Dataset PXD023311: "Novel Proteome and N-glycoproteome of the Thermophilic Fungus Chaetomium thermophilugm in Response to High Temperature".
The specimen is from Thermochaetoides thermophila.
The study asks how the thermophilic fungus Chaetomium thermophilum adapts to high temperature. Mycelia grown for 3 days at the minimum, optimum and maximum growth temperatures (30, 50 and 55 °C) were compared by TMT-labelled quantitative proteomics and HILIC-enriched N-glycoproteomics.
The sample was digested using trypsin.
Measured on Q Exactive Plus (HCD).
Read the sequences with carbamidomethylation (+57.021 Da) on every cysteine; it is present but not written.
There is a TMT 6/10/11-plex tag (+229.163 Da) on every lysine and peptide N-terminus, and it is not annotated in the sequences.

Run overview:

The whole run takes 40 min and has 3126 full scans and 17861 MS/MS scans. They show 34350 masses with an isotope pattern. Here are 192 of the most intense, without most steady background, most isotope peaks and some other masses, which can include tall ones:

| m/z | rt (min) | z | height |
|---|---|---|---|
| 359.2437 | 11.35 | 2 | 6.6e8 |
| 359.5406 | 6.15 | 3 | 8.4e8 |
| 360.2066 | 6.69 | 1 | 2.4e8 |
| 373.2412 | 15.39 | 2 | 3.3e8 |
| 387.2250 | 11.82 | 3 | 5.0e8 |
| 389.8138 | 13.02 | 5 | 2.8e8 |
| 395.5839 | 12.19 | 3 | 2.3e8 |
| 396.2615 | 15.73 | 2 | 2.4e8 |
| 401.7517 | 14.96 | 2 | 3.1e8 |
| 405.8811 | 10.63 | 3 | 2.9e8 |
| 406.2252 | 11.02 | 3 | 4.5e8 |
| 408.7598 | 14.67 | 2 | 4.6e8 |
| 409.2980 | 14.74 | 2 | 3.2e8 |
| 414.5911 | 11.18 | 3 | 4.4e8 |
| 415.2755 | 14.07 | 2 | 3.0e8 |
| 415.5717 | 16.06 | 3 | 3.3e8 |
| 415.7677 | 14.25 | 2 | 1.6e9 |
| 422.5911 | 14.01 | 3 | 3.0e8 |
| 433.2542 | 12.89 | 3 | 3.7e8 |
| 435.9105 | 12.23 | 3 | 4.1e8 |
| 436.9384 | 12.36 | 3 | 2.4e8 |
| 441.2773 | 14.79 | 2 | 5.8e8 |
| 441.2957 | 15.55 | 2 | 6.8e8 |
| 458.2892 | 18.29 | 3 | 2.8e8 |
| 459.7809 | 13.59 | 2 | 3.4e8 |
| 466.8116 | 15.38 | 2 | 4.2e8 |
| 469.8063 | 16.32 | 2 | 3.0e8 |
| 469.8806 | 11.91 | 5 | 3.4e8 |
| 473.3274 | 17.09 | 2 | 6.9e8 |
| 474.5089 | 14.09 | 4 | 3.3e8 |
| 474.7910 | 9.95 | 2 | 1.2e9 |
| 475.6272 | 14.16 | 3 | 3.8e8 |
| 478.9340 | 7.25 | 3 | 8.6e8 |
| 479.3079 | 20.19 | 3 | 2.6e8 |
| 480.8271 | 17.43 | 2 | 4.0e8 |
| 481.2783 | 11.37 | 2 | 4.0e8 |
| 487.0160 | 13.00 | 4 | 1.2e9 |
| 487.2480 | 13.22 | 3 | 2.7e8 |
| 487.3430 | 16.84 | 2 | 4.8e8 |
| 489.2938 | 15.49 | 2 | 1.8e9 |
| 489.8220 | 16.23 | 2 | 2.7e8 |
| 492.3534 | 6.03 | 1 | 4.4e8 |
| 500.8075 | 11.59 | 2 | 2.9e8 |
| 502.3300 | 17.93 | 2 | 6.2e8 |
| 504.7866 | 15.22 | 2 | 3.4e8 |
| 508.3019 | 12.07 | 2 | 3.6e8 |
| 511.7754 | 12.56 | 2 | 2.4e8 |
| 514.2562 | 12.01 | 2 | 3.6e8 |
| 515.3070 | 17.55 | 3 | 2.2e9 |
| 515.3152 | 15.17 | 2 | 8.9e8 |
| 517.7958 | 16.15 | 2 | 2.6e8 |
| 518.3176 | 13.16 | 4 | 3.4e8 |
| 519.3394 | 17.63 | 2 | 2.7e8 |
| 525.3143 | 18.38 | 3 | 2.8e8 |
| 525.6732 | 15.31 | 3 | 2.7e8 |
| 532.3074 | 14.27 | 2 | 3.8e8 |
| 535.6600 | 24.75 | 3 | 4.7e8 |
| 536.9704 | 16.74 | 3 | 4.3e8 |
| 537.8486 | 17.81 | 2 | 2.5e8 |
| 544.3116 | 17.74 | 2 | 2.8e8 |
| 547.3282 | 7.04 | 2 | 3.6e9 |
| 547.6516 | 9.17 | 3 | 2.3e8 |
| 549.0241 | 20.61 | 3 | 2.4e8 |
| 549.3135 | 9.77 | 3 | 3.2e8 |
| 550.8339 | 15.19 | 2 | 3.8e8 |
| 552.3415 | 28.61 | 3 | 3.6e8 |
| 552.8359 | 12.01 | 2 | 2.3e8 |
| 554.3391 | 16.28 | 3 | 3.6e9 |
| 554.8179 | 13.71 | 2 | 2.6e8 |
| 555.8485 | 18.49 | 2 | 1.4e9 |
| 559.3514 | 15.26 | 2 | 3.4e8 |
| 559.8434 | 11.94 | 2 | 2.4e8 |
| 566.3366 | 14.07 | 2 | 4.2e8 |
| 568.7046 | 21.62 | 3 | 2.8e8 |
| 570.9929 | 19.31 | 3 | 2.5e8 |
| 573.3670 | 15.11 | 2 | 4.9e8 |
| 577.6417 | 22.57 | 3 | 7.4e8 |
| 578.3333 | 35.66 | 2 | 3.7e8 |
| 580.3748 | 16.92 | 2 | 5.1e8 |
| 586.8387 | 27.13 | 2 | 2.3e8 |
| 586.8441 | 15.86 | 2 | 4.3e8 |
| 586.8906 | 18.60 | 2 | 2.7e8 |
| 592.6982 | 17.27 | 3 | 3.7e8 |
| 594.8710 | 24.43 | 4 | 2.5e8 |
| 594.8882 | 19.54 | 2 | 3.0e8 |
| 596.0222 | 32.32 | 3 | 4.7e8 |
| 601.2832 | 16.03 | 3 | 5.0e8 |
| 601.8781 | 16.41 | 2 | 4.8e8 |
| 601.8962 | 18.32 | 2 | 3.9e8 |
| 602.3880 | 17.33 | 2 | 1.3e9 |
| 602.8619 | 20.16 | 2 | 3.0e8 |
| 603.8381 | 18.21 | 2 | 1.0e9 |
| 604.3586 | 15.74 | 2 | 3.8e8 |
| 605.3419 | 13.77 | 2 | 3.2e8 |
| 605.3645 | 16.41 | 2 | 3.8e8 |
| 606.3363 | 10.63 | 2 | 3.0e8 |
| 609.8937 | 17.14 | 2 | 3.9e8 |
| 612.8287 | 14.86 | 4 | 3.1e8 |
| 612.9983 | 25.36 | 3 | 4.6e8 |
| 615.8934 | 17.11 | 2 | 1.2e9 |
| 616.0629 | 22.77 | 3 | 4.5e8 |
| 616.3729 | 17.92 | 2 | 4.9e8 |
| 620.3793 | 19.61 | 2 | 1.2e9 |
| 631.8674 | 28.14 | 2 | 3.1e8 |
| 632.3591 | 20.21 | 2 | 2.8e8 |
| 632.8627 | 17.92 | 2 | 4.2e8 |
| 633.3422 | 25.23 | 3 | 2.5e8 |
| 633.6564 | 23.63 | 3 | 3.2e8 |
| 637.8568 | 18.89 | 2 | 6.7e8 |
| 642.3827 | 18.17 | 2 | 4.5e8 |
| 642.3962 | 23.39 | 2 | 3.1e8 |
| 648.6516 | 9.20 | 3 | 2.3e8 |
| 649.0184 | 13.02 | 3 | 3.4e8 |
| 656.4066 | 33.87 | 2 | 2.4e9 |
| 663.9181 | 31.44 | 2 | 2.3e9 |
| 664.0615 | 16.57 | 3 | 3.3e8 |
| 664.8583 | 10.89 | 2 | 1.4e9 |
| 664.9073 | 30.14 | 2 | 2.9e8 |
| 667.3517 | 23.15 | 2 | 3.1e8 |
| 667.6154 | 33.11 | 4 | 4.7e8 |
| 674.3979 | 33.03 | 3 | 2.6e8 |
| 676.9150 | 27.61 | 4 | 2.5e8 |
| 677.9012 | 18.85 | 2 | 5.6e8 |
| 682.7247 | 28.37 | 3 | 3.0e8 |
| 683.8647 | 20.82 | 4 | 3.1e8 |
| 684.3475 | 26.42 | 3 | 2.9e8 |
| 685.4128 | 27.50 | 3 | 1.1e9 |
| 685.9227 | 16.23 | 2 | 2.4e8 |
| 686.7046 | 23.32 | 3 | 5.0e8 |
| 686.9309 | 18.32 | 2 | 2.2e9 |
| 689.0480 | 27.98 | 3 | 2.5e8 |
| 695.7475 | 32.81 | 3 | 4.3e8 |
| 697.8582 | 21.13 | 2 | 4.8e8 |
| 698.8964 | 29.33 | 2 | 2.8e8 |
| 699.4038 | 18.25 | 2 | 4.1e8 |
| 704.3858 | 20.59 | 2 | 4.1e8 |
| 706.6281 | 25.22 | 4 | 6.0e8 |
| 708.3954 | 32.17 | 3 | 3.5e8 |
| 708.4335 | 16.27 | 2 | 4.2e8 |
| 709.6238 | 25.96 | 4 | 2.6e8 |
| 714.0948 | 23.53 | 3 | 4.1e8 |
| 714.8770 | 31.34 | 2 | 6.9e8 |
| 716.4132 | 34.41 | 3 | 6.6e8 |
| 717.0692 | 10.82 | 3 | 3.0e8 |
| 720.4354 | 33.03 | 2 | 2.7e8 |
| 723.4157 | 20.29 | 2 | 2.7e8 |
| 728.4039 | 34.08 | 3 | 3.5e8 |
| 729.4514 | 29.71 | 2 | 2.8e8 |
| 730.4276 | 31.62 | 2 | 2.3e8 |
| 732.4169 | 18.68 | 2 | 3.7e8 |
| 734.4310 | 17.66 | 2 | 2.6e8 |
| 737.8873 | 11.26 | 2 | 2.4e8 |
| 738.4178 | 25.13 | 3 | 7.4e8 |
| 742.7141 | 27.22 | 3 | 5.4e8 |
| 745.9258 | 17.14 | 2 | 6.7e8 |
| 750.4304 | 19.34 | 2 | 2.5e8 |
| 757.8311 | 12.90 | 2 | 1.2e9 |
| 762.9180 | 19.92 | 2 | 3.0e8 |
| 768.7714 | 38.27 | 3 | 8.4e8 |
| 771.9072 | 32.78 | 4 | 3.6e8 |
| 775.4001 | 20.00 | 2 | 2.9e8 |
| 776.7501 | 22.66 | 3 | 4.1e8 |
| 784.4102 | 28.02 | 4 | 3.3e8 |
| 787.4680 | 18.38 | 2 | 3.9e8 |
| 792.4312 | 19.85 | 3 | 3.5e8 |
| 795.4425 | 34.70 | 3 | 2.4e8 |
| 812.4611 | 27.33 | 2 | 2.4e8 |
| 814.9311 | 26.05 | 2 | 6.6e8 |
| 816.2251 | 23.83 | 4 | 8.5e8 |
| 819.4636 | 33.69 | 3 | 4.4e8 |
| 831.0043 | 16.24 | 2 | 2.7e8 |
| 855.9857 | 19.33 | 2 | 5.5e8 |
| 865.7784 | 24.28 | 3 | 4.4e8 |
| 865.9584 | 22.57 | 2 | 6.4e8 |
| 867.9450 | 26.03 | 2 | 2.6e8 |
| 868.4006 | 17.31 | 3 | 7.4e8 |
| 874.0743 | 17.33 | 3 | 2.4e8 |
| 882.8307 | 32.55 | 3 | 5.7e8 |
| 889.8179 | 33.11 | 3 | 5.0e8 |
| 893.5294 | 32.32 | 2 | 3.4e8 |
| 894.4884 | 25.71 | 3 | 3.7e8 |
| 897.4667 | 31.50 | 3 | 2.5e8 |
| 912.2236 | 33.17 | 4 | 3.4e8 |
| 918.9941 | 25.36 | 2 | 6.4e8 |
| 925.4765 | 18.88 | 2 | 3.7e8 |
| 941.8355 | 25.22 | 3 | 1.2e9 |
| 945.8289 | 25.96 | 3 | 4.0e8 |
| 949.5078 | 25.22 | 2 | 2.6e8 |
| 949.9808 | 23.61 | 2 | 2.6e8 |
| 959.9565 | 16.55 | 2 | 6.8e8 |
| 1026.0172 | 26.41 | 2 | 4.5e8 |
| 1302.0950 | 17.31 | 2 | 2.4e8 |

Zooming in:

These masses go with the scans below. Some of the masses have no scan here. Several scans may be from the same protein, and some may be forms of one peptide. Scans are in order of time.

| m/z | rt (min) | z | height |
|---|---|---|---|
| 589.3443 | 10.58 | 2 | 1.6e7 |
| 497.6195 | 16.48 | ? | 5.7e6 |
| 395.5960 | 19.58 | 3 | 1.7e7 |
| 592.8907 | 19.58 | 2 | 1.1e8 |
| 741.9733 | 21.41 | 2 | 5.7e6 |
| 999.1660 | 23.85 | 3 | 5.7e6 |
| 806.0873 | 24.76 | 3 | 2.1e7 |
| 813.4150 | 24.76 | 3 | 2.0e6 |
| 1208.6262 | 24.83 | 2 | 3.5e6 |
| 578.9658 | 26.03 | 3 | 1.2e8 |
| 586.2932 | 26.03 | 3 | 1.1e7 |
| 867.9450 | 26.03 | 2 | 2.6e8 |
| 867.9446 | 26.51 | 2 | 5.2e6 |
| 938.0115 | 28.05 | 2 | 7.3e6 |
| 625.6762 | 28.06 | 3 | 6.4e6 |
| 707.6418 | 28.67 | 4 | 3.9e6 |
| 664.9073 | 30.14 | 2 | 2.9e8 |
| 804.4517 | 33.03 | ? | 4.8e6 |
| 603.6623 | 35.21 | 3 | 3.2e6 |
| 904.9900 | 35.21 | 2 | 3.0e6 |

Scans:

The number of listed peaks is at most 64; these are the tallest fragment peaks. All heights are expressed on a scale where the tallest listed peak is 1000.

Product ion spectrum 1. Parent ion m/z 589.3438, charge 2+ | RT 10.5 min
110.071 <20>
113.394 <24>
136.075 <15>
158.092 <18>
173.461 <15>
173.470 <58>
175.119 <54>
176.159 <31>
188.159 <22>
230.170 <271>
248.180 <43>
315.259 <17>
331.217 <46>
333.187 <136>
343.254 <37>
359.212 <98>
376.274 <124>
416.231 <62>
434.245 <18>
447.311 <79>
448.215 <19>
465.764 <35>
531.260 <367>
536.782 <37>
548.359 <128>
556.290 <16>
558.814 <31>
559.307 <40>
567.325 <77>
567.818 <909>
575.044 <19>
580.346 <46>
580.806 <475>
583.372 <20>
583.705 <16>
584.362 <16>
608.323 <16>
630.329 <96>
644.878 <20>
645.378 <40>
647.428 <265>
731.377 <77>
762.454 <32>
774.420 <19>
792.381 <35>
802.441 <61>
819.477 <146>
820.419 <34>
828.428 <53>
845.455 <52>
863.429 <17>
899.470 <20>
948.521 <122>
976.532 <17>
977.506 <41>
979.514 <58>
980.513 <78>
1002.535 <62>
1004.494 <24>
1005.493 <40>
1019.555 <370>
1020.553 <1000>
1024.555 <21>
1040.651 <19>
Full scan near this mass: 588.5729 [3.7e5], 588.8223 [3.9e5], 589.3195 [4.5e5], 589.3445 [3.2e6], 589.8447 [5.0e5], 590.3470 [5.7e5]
Leading candidate: EGDVTAK, secure
Annotation:
* 230.170 = whole tag
* 331.217 = a1
* 359.212 = b1
* 376.274 = y1
* 416.231 = b2
* 447.311 = y2
* 531.260 = b3
* 548.359 = y3
* 630.329 = b4
* 647.428 = y4
* 731.377 = b5
* 762.454 = y5
* 802.441 = y6-17
* 819.477 = y6

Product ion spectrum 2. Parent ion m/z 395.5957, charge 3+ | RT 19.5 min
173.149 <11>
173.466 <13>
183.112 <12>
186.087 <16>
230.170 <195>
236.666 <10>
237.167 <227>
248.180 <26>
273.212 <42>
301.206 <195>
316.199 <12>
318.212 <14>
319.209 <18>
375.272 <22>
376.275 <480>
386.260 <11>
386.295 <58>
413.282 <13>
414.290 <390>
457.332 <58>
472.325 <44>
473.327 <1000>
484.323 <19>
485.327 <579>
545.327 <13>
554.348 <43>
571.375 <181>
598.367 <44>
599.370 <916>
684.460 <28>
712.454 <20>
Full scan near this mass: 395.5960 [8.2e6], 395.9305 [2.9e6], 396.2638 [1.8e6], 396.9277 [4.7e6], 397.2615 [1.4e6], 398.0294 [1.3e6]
Leading candidate: ALANLPK, secure
Annotation:
* 186.087 = internal-AN
* 230.170 = whole tag
* 237.167 = y2(2+)
* 273.212 = a1
* 301.206 = b1
* 376.275 = y1
* 386.295 = a2
* 414.290 = b2
* 457.332 = a3
* 473.327 = y2
* 485.327 = b3
* 571.375 = a4
* 599.370 = b4
* 684.460 = a5
* 712.454 = b5

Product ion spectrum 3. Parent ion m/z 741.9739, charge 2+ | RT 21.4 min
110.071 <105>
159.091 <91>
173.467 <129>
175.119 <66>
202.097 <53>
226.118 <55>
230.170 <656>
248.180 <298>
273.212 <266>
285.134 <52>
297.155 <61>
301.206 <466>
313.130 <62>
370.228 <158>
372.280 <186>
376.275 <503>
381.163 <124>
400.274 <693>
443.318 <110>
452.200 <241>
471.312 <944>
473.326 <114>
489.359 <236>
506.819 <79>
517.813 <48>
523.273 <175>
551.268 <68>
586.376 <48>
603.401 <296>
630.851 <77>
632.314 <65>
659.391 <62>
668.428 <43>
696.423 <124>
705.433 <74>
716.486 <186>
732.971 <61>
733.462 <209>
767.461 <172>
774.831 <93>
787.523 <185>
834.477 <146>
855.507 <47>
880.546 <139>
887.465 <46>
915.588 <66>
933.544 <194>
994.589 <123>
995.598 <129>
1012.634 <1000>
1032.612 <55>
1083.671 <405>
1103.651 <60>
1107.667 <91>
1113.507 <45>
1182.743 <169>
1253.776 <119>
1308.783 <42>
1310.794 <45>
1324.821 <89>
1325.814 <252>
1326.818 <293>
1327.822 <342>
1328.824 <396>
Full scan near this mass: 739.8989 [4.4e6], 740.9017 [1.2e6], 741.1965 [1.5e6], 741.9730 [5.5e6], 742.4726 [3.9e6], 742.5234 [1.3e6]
Leading candidate: AVAPQALNLK, secure
Annotation:
* 226.118 = internal-PQ
* 230.170 = whole tag
* 273.212 = a1
* 297.155 = internal-APQ
* 301.206 = b1
* 372.280 = a2
* 376.275 = y1
* 400.274 = b2
* 443.318 = a3
* 471.312 = b3
* 489.359 = y2
* 506.819 = y7(2+)
* 586.376 = y3-17
* 603.401 = y3
* 668.428 = a5
* 696.423 = b5
* 716.486 = y4
* 732.971 = precursor-18(2+)
* 733.462 = precursor-17(2+)
* 767.461 = b6
* 787.523 = y5
* 880.546 = b7
* 915.588 = y6
* 994.589 = b8
* 995.598 = b8+i
* 1012.634 = y7
* 1083.671 = y8
* 1107.667 = b9
* 1182.743 = y9

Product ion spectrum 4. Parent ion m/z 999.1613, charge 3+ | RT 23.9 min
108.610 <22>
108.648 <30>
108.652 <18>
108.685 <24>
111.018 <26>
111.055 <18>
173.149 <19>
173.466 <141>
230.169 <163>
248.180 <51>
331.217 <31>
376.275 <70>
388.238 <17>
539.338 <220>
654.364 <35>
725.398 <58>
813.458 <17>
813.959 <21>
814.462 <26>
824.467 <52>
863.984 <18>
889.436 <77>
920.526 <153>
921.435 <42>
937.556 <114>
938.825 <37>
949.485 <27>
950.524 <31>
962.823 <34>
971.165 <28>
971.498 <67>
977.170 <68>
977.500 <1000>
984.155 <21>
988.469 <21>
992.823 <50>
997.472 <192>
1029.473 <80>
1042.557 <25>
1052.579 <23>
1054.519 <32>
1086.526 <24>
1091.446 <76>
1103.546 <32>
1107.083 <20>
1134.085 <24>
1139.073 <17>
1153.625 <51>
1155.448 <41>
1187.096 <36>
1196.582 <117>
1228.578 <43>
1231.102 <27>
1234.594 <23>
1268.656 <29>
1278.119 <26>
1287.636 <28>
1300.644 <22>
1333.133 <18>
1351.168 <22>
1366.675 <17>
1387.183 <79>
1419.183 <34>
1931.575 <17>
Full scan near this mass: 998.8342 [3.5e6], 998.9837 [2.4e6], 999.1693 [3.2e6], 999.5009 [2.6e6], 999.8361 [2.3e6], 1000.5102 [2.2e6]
Leading candidate: TGM[Oxidation]SCEEDLTKDTDIVADYK with an M+1 precursor, secure
Annotation:
* 230.169 = whole tag
* 331.217 = b1
* 376.275 = y1
* 388.238 = b2
* 539.338 = y2
* 654.364 = y3
* 725.398 = y4
* 813.458 = y10(2+)
* 813.959 = y10(2+)+i
* 814.462 = y10(2+)+2i
* 824.467 = y5
* 863.984 = y11(2+)
* 920.526 = y12(2+)
* 921.435 = b12(2+)
* 937.556 = y6
* 977.500 = precursor-64(3+)
* 992.823 = precursor-18(3+)
* 1029.473 = b14(2+)
* 1042.557 = y14(2+)
* 1052.579 = y7
* 1091.446 = b8-64
* 1107.083 = y15(2+)
* 1153.625 = y8
* 1155.448 = b8
* 1187.096 = y16(2+)
* 1228.578 = b18(2+)
* 1268.656 = y9

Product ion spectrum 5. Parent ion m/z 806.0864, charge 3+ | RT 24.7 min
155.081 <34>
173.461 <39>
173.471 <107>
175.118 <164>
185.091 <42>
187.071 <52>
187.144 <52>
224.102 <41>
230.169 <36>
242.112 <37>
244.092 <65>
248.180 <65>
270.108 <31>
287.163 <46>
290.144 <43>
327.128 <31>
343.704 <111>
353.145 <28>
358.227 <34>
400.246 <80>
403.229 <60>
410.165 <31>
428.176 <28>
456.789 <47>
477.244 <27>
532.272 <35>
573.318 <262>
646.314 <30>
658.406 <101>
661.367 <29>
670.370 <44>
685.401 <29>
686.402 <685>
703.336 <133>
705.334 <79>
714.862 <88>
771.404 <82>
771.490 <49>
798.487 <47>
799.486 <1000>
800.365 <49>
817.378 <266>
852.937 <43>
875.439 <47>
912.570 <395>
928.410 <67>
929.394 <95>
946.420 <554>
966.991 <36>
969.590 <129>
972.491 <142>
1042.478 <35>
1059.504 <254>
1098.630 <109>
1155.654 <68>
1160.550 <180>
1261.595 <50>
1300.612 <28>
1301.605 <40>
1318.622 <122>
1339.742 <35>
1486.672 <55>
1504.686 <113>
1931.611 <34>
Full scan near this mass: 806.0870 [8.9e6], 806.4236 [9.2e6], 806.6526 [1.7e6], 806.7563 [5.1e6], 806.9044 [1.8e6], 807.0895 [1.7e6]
Leading candidate: QTNLLIGEGTTIENGNELDR, secure
Annotation:
* 175.118 = y1
* 187.071 = internal-GE
* 230.169 = whole tag
* 244.092 = internal-EN
* 290.144 = y2
* 358.227 = b1
* 403.229 = y3
* 532.272 = y4
* 573.318 = b3
* 646.314 = y5
* 658.406 = a4
* 686.402 = b4
* 703.336 = y6
* 771.490 = a5
* 799.486 = b5
* 817.378 = y7
* 912.570 = b6
* 928.410 = y8-18
* 929.394 = y8-17
* 946.420 = y8
* 969.590 = b7
* 1042.478 = y9-17
* 1059.504 = y9
* 1098.630 = b8
* 1155.654 = b9
* 1160.550 = y10
* 1261.595 = y11
* 1300.612 = y12-18
* 1301.605 = y12-17
* 1318.622 = y12
* 1339.742 = b11-18
* 1486.672 = y14-18
* 1504.686 = y14

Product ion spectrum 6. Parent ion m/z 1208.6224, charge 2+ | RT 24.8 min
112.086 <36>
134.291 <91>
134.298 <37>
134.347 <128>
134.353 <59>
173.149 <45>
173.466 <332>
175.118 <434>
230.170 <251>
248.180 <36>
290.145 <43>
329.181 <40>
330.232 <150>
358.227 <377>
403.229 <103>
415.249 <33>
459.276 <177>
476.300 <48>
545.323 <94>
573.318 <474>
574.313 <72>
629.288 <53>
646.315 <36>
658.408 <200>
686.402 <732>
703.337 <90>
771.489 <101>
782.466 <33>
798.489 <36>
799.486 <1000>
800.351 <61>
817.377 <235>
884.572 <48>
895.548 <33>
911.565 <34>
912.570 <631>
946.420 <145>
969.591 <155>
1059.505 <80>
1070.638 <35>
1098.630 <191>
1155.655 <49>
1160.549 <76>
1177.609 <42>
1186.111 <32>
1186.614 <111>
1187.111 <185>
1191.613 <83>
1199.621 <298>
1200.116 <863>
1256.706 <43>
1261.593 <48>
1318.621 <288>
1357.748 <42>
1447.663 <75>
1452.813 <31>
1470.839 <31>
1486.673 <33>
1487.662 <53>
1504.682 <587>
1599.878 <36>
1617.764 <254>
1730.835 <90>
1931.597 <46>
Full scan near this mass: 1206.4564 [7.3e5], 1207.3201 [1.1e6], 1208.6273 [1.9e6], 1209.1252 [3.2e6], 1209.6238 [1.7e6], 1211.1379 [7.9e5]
The same neutral mass as scan 5, at another charge and at about the same time. Recurring here: scan 5's y6, y7, y8, y9, y10, y11, y12 and y14.
Leading candidate: QTNLLIGEGTTIENGNELDR, secure
Annotation:
* 112.086 = immonium R-17
* 175.118 = y1
* 230.170 = whole tag
* 290.145 = y2
* 329.181 = internal-TNL
* 330.232 = a1
* 358.227 = b1
* 403.229 = y3
* 459.276 = b2
* 545.323 = a3
* 573.318 = b3
* 629.288 = y5-17
* 646.315 = y5
* 658.408 = a4
* 686.402 = b4
* 703.337 = y6
* 771.489 = a5
* 782.466 = b5-17
* 799.486 = b5
* 800.351 = y7-17
* 817.377 = y7
* 884.572 = a6
* 895.548 = b6-17
* 912.570 = b6
* 946.420 = y8
* 969.591 = b7
* 1059.505 = y9
* 1070.638 = a8
* 1098.630 = b8
* 1155.655 = b9
* 1160.549 = y10
* 1199.621 = precursor-18(2+)
* 1200.116 = precursor-17(2+)
* 1256.706 = b10
* 1261.593 = y11
* 1318.621 = y12
* 1357.748 = b11
* 1447.663 = y13
* 1452.813 = b12-18
* 1470.839 = b12
* 1486.673 = y14-18
* 1487.662 = y14-17
* 1504.682 = y14
* 1599.878 = b13
* 1617.764 = y15

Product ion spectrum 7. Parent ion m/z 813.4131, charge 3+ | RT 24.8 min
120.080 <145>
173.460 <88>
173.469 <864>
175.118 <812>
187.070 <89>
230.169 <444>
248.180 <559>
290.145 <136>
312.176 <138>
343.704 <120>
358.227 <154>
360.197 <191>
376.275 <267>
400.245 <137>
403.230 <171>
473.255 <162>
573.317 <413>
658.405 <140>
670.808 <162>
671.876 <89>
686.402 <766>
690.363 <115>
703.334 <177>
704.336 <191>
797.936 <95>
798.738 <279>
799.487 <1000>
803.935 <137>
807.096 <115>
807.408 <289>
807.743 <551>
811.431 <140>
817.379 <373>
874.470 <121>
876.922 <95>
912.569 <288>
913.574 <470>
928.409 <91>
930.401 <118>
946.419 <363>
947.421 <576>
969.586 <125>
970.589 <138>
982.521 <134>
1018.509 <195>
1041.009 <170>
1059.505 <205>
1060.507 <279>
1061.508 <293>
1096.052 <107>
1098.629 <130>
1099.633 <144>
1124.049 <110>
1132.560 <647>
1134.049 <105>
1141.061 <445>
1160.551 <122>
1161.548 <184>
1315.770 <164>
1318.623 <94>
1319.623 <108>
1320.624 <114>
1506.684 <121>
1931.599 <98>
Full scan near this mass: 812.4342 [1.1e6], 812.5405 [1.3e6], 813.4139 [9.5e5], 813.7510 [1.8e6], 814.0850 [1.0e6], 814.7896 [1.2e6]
Against scan 5, this peptide measures about 21.98 Da heavier. Shared peaks include scan 5's y2, y3, y6, y7, y8, y9, y10 and y12.
Leading candidate: QTNLLIGEGTTIENGNELDR plus a sodium ion in place of a proton (+21.982 Da), site not determined, probable
Annotation:
* 175.118 = y1
* 230.169 = whole tag
* 290.145 = y2
* 358.227 = b1
* 403.230 = y3
* 573.317 = b3
* 658.405 = a4
* 686.402 = b4
* 703.334 = y6
* 799.487 = b5
* 807.408 = precursor-18(3+)
* 807.743 = precursor-17(3+)
* 817.379 = y7
* 876.922 = y16(2+)
* 912.569 = b6
* 928.409 = y8-18
* 946.419 = y8
* 969.586 = b7
* 970.589 = b7+i
* 1041.009 = y19(2+)
* 1059.505 = y9
* 1160.551 = y10
* 1318.623 = y12
* 1319.623 = y12+i
* 1320.624 = y12+2i

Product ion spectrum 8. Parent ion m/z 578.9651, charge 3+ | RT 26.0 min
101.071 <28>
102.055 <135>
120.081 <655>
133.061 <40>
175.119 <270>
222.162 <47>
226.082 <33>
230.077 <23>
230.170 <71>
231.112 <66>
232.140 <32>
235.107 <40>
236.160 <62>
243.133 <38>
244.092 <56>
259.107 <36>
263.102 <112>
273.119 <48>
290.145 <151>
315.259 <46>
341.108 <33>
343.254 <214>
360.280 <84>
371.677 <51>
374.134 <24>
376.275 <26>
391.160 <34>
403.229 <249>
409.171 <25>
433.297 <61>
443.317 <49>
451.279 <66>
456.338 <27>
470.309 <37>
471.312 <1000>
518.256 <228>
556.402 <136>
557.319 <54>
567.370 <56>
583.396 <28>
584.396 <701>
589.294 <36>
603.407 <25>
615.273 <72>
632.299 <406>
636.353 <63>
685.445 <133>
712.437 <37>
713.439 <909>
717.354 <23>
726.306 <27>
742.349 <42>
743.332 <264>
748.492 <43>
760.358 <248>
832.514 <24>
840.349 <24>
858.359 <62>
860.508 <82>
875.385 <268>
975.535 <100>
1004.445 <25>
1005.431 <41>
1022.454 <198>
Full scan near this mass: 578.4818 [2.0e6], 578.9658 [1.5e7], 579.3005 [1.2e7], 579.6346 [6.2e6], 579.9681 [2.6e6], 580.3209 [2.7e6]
Leading candidate: LQLEFDQNDIDR, secure
Annotation:
* 101.071 = immonium Q
* 102.055 = immonium E
* 120.081 = immonium F
* 175.119 = y1
* 230.077 = internal-ND
* 230.170 = whole tag
* 235.107 = internal-FD-28
* 243.133 = internal-LE
* 244.092 = internal-DQ
* 263.102 = internal-FD
* 273.119 = y2-17
* 290.145 = y2
* 315.259 = a1
* 343.254 = b1
* 371.677 = y6-18(2+)
* 391.160 = internal-FDQ
* 403.229 = y3
* 443.317 = a2
* 471.312 = b2
* 518.256 = y4
* 556.402 = a3
* 567.370 = b3-17
* 584.396 = b3
* 615.273 = y5-17
* 632.299 = y5
* 685.445 = a4
* 713.439 = b4
* 742.349 = y6-18
* 743.332 = y6-17
* 760.358 = y6
* 832.514 = a5
* 858.359 = y7-17
* 860.508 = b5
* 875.385 = y7
* 975.535 = b6
* 1004.445 = y8-18
* 1005.431 = y8-17
* 1022.454 = y8

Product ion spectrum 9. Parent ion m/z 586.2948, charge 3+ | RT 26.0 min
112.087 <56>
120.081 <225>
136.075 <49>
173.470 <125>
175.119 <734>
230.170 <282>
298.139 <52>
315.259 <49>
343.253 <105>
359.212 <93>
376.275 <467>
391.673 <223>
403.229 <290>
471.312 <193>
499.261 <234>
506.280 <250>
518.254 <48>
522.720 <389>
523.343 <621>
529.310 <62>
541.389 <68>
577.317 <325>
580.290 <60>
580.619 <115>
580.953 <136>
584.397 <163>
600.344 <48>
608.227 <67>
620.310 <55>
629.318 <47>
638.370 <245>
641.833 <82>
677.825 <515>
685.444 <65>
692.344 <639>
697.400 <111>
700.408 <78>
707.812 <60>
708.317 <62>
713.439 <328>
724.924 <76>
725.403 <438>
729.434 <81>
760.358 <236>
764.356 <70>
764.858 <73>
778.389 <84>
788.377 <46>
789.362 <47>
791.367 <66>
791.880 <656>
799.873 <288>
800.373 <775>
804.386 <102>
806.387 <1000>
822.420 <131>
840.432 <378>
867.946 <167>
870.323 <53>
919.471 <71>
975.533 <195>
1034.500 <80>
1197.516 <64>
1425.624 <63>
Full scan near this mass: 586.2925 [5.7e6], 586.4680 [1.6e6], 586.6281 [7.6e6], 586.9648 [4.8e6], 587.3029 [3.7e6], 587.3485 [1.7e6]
Compared with scan 8, this peptide measures about 21.99 Da heavier. Shared peaks include scan 8's b1, b2, b3, b4, y1, y3, y4 and y6.
Leading candidate: LQLEFDQNDIDR + a sodium ion in place of a proton (+21.982 Da) (site open), probable
Annotation:
* 112.087 = immonium R-17
* 120.081 = immonium F
* 175.119 = y1
* 230.170 = whole tag
* 315.259 = a1
* 343.253 = b1
* 403.229 = y3
* 471.312 = b2
* 518.254 = y4
* 522.720 = y8(2+)
* 580.290 = precursor-18(3+)
* 580.619 = precursor-17(3+)
* 580.953 = precursor-17(3+)+i
* 584.397 = b3
* 685.444 = a4
* 707.812 = y11(2+)
* 708.317 = y11(2+)+i
* 713.439 = b4
* 760.358 = y6

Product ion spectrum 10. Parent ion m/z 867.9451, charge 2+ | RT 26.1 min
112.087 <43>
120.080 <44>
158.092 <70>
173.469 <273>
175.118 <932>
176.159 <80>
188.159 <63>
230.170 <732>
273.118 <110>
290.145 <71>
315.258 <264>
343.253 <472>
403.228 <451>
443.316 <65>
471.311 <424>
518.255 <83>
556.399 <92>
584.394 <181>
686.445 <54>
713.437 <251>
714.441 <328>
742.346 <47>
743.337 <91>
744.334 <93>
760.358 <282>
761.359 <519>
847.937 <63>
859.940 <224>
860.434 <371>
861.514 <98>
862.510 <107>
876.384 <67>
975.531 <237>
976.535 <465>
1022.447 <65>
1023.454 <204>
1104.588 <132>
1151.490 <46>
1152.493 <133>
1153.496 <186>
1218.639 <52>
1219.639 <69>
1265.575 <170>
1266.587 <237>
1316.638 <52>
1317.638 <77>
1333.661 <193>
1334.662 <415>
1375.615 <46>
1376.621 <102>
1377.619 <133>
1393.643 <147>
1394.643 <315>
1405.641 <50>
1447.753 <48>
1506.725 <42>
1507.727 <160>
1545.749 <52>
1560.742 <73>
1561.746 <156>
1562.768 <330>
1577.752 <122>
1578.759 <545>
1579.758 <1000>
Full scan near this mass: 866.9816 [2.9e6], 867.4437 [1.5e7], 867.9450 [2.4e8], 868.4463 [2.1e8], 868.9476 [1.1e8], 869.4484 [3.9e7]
The same neutral mass as scan 8, in a different charge state and at about the same time. The peaks in common include scan 8's b4, b6, y1, y2, y3, y4, y6 and y8.
Leading candidate: LQLEFDQNDIDR, secure
Annotation:
* 112.087 = immonium R-17
* 120.080 = immonium F
* 158.092 = y1-17
* 175.118 = y1
* 230.170 = whole tag
* 273.118 = y2-17
* 290.145 = y2
* 315.258 = a1
* 343.253 = b1
* 403.228 = y3
* 443.316 = a2
* 471.311 = b2
* 518.255 = y4
* 556.399 = a3
* 584.394 = b3
* 713.437 = b4
* 742.346 = y6-18
* 760.358 = y6
* 975.531 = b6
* 1022.447 = y8
* 1151.490 = y9
* 1375.615 = y11-17

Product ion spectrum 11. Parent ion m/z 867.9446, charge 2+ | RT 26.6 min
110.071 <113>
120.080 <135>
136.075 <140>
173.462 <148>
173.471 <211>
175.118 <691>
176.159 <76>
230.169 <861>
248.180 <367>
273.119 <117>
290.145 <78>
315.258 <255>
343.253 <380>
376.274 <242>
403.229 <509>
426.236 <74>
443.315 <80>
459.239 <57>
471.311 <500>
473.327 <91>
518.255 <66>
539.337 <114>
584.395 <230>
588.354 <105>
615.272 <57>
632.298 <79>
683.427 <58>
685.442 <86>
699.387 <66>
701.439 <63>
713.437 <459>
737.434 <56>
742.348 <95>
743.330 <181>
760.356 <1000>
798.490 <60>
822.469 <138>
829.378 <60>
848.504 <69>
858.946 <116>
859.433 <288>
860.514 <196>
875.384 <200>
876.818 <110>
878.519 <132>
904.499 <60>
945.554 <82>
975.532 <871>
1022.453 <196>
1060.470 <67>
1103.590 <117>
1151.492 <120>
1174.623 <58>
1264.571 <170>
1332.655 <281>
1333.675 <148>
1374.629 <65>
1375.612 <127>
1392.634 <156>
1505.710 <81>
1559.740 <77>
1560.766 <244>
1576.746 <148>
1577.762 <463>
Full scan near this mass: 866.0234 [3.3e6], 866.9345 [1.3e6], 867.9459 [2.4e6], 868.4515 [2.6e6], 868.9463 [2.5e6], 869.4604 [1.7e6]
The same precursor as scan 10. Recurring here: that scan's b6, y1, y2, y3, y4, y6, y8 and y9.
Leading candidate: LQLEFDQNDIDR, secure
Annotation:
* 120.080 = immonium F
* 175.118 = y1
* 230.169 = whole tag
* 273.119 = y2-17
* 290.145 = y2
* 315.258 = a1
* 343.253 = b1
* 403.229 = y3
* 443.315 = a2
* 471.311 = b2
* 518.255 = y4
* 584.395 = b3
* 615.272 = y5-17
* 632.298 = y5
* 685.442 = a4
* 713.437 = b4
* 742.348 = y6-18
* 743.330 = y6-17
* 760.356 = y6
* 858.946 = precursor-18(2+)
* 859.433 = precursor-17(2+)
* 875.384 = y7
* 975.532 = b6
* 1022.453 = y8
* 1103.590 = b7
* 1151.492 = y9
* 1264.571 = y10
* 1332.655 = b9
* 1374.629 = y11-18
* 1375.612 = y11-17
* 1392.634 = y11
* 1560.766 = b11

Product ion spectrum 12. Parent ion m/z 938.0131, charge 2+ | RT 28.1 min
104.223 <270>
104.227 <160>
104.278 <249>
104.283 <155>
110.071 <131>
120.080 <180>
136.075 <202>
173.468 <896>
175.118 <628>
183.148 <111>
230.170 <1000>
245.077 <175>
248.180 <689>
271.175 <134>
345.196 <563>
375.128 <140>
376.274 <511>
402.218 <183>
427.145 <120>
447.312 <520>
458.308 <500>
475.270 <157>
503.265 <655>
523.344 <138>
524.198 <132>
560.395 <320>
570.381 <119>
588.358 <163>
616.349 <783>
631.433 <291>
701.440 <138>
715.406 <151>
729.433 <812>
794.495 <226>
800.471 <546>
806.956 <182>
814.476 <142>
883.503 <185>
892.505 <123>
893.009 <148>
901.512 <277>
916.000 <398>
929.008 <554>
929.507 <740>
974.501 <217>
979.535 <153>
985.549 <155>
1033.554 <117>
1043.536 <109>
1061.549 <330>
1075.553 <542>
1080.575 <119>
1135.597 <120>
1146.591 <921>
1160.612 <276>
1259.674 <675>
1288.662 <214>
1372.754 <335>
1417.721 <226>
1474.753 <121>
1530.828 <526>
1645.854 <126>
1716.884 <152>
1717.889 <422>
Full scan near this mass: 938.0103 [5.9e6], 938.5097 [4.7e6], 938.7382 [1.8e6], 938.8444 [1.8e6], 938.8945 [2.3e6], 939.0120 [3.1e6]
Leading candidate: DGTLLATCVQEGLIR, secure
Annotation:
* 175.118 = y1
* 230.170 = whole tag
* 271.175 = y2-17
* 345.196 = b1
* 402.218 = b2
* 458.308 = y4
* 475.270 = a3
* 503.265 = b3
* 588.358 = a4
* 616.349 = b4
* 701.440 = a5
* 715.406 = y6
* 729.433 = b5
* 800.471 = b6
* 814.476 = y7
* 883.503 = b7-18
* 901.512 = b7
* 929.008 = precursor-18(2+)
* 929.507 = precursor-18(2+)+i
* 974.501 = y8
* 1033.554 = a8
* 1043.536 = b8-18
* 1061.549 = b8
* 1075.553 = y9
* 1146.591 = y10
* 1160.612 = b9
* 1259.674 = y11
* 1288.662 = b10
* 1372.754 = y12
* 1417.721 = b11
* 1530.828 = y14

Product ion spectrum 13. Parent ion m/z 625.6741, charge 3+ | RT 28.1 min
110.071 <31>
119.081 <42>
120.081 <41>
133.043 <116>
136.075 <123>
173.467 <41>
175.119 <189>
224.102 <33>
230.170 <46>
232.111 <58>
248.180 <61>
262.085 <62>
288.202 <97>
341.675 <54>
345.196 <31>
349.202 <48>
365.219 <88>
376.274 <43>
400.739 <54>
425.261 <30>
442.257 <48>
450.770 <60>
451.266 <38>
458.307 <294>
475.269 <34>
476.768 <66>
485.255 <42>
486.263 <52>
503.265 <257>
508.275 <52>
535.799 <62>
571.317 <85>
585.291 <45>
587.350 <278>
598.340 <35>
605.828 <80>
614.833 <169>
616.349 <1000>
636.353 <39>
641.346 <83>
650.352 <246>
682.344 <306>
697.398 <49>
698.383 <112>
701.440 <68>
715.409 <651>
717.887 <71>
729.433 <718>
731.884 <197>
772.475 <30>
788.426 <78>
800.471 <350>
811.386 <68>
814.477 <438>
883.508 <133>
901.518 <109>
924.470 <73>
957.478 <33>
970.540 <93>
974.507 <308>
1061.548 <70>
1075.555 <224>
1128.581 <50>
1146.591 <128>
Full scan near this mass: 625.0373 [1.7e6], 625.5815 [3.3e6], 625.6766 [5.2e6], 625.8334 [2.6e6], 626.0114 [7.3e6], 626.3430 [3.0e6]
Same neutral mass as scan 12, at another charge and at about the same time. The peaks in common include scan 12's b8, y1, y4, y6, y7, y8, y9 and y10.
Leading candidate: DGTLLATCVQEGLIR, secure
Annotation:
* 133.043 = immonium C(cam)
* 175.119 = y1
* 230.170 = whole tag
* 262.085 = internal-TC
* 288.202 = y2
* 345.196 = b1
* 349.202 = y6-18(2+)
* 458.307 = y4
* 475.269 = a3
* 485.255 = b3-18
* 503.265 = b3
* 587.350 = y5
* 598.340 = b4-18
* 616.349 = b4
* 697.398 = y6-18
* 698.383 = y6-17
* 701.440 = a5
* 715.409 = y6
* 729.433 = b5
* 772.475 = a6
* 800.471 = b6
* 814.477 = y7
* 883.508 = b7-18
* 901.518 = b7
* 957.478 = y8-17
* 974.507 = y8
* 1061.548 = b8
* 1075.555 = y9
* 1128.581 = y10-18
* 1146.591 = y10

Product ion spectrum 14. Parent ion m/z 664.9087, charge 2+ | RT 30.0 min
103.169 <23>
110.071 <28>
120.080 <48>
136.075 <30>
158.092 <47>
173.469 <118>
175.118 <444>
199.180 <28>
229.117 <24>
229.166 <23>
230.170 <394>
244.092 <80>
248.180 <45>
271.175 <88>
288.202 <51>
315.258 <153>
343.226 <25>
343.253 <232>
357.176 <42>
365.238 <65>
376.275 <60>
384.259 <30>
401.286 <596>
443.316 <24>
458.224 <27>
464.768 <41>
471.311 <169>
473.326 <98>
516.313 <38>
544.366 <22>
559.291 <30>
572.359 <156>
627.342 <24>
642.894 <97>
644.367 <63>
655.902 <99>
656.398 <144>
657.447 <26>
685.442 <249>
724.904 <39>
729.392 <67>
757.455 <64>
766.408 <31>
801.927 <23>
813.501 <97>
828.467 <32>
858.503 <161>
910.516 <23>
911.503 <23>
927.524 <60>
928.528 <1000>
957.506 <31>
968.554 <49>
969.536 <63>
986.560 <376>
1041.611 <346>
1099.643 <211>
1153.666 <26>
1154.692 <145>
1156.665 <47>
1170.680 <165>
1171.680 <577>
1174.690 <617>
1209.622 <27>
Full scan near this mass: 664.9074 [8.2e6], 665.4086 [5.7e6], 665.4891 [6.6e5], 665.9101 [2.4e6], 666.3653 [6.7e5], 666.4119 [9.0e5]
Leading candidate: LQTIQDLIR, secure
Annotation:
* 158.092 = y1-17
* 175.118 = y1
* 229.117 = internal-DL
* 230.170 = whole tag
* 244.092 = internal-QD
* 271.175 = y2-17
* 288.202 = y2
* 315.258 = a1
* 343.253 = b1
* 357.176 = internal-IQD
* 384.259 = y3-17
* 401.286 = y3
* 443.316 = a2
* 458.224 = internal-TIQD
* 471.311 = b2
* 516.313 = y4
* 544.366 = a3
* 572.359 = b3
* 627.342 = y5-17
* 644.367 = y5
* 655.902 = precursor-18(2+)
* 656.398 = precursor-17(2+)
* 657.447 = a4
* 685.442 = b4
* 757.455 = y6
* 813.501 = b5
* 858.503 = y7
* 910.516 = b6-18
* 911.503 = b6-17
* 928.528 = b6
* 968.554 = y8-18
* 969.536 = y8-17
* 986.560 = y8
* 1041.611 = b7
* 1154.692 = b8

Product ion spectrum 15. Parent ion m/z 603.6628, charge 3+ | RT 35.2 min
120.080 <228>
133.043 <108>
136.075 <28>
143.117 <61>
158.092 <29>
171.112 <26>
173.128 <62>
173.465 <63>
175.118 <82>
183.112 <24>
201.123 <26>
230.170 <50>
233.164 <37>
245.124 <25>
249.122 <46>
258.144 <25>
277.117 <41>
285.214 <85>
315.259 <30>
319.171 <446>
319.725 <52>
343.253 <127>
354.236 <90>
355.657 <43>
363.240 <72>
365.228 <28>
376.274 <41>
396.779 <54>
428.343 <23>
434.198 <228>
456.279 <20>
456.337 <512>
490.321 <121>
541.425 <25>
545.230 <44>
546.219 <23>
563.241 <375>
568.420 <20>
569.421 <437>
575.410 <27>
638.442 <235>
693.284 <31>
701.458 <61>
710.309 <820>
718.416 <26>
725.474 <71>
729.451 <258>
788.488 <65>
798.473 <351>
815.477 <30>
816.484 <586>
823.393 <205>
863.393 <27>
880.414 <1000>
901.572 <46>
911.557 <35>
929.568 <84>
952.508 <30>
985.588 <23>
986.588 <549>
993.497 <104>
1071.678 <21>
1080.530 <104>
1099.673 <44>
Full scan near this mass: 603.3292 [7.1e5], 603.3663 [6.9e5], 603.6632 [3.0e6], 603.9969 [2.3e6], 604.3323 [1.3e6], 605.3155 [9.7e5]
Leading candidate: LLLCSLGLFEDGSR, secure
Annotation:
* 120.080 = immonium F
* 133.043 = immonium C(cam)
* 143.117 = internal-LG-28
* 158.092 = y1-17
* 171.112 = internal-LG
* 173.128 = internal-SL-28
* 175.118 = y1
* 183.112 = internal-SL-18
* 201.123 = internal-SL
* 230.170 = whole tag
* 245.124 = y2-17
* 249.122 = internal-FE-28
* 258.144 = internal-SLG
* 277.117 = internal-FE
* 315.259 = a1
* 319.171 = y3
* 343.253 = b1
* 355.657 = y6(2+)
* 428.343 = a2
* 434.198 = y4
* 456.337 = b2
* 541.425 = a3
* 545.230 = y5-18
* 546.219 = y5-17
* 563.241 = y5
* 569.421 = b3
* 693.284 = y6-17
* 701.458 = a4
* 710.309 = y6
* 729.451 = b4
* 788.488 = a5
* 798.473 = b5-18
* 816.484 = b5
* 823.393 = y7
* 863.393 = y8-17
* 880.414 = y8
* 901.572 = a6
* 911.557 = b6-18
* 929.568 = b6
* 986.588 = b7
* 993.497 = y9
* 1071.678 = a8
* 1080.530 = y10
* 1099.673 = b8

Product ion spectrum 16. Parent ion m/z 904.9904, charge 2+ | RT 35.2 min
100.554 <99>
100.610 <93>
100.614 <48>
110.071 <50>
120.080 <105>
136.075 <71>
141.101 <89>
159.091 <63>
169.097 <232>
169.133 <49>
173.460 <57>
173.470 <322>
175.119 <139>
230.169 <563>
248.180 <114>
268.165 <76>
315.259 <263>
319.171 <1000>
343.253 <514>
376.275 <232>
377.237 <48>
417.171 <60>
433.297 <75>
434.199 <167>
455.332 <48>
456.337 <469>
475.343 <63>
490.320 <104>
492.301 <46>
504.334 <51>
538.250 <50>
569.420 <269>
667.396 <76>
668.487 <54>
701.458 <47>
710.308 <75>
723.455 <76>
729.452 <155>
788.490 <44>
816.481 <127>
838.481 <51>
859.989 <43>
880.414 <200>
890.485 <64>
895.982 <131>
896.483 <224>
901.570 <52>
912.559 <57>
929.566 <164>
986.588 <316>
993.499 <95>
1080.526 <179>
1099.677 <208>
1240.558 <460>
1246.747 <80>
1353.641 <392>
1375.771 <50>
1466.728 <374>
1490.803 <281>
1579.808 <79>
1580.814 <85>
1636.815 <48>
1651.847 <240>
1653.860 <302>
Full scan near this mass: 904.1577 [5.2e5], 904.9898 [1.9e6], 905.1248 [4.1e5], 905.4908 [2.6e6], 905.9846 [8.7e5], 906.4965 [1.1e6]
Same neutral mass as scan 15, in a different charge state and at about the same time. Recurring here: that scan's b8, y1, y3, y4, y6, y8, y9 and y10.
Leading candidate: LLLCSLGLFEDGSR, secure
Annotation:
* 120.080 = immonium F
* 175.119 = y1
* 230.169 = whole tag
* 315.259 = a1
* 319.171 = y3
* 343.253 = b1
* 417.171 = y4-17
* 434.199 = y4
* 456.337 = b2
* 569.420 = b3
* 701.458 = a4
* 710.308 = y6
* 729.452 = b4
* 788.490 = a5
* 816.481 = b5
* 880.414 = y8
* 895.982 = precursor-18(2+)
* 896.483 = precursor-17(2+)
* 901.570 = a6
* 929.566 = b6
* 986.588 = b7
* 993.499 = y9
* 1080.526 = y10
* 1099.677 = b8
* 1240.558 = y11
* 1246.747 = b9
* 1353.641 = y12
* 1375.771 = b10
* 1466.728 = y13
* 1490.803 = b11

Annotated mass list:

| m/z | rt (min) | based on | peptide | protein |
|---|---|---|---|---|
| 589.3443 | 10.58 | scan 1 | EGDVTAK | Putative chaperone binding protein (G0S8W2) |
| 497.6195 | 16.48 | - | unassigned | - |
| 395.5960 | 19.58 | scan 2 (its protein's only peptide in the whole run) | ALANLPK | Adenosine kinase (G0S4P9) (rests on one peptide) |
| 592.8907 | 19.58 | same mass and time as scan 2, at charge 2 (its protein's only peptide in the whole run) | ALANLPK | Adenosine kinase (G0S4P9) (rests on one peptide) |
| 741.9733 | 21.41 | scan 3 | AVAPQALNLK | Putative high mobility group protein (G0SF24) |
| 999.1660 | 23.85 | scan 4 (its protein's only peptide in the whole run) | TGM[Oxidation]SCEEDLTKDTDIVADYK with an M+1 precursor | Ceramide very long chain fatty acid hydroxylase (G0RYJ8) (rests on one peptide) |
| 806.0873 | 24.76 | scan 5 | QTNLLIGEGTTIENGNELDR | Putative high mobility group protein (G0SF24) |
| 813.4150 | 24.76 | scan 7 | QTNLLIGEGTTIENGNELDR and a sodium ion in place of a proton (+21.982 Da), position not fixed by the fragments | Putative high mobility group protein (G0SF24) |
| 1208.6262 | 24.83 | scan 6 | QTNLLIGEGTTIENGNELDR | Putative high mobility group protein (G0SF24) |
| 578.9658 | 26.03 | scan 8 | LQLEFDQNDIDR | Putative chaperone binding protein (G0S8W2) |
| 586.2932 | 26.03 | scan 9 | LQLEFDQNDIDR, carrying a sodium ion in place of a proton (+21.982 Da) at an undetermined site | Putative chaperone binding protein (G0S8W2) |
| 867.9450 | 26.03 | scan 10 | LQLEFDQNDIDR | Putative chaperone binding protein (G0S8W2) |
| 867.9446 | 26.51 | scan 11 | LQLEFDQNDIDR | Putative chaperone binding protein (G0S8W2) |
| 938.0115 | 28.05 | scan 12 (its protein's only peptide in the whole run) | DGTLLATCVQEGLIR | Acyl-CoA thioesterase-like protein (G0S1V0) (rests on one peptide) |
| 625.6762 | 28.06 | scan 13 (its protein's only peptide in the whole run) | DGTLLATCVQEGLIR | Acyl-CoA thioesterase-like protein (G0S1V0) (rests on one peptide) |
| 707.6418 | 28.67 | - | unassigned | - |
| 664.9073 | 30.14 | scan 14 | LQTIQDLIR | Putative high mobility group protein (G0SF24) |
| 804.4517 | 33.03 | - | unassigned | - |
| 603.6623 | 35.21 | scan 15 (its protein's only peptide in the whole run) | LLLCSLGLFEDGSR | CTHT_0071780 (rests on one peptide) |
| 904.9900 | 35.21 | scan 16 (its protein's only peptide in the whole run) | LLLCSLGLFEDGSR | CTHT_0071780 (rests on one peptide) |

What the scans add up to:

- Scans 1, 8, 9, 10 and 11: 2 peptides of Putative chaperone binding protein (CTHT_0043630, G0S8W2, Chaetomium thermophilum). These scans cover residues 35-41 and 279-290 of its 654 residues.
- Scans 3, 5, 6, 7 and 14: 3 peptides of Putative high mobility group protein (CTHT_0060550, G0SF24, Chaetomium thermophilum). These scans cover residues 35-44, 65-73 and 82-101 of its 362 residues.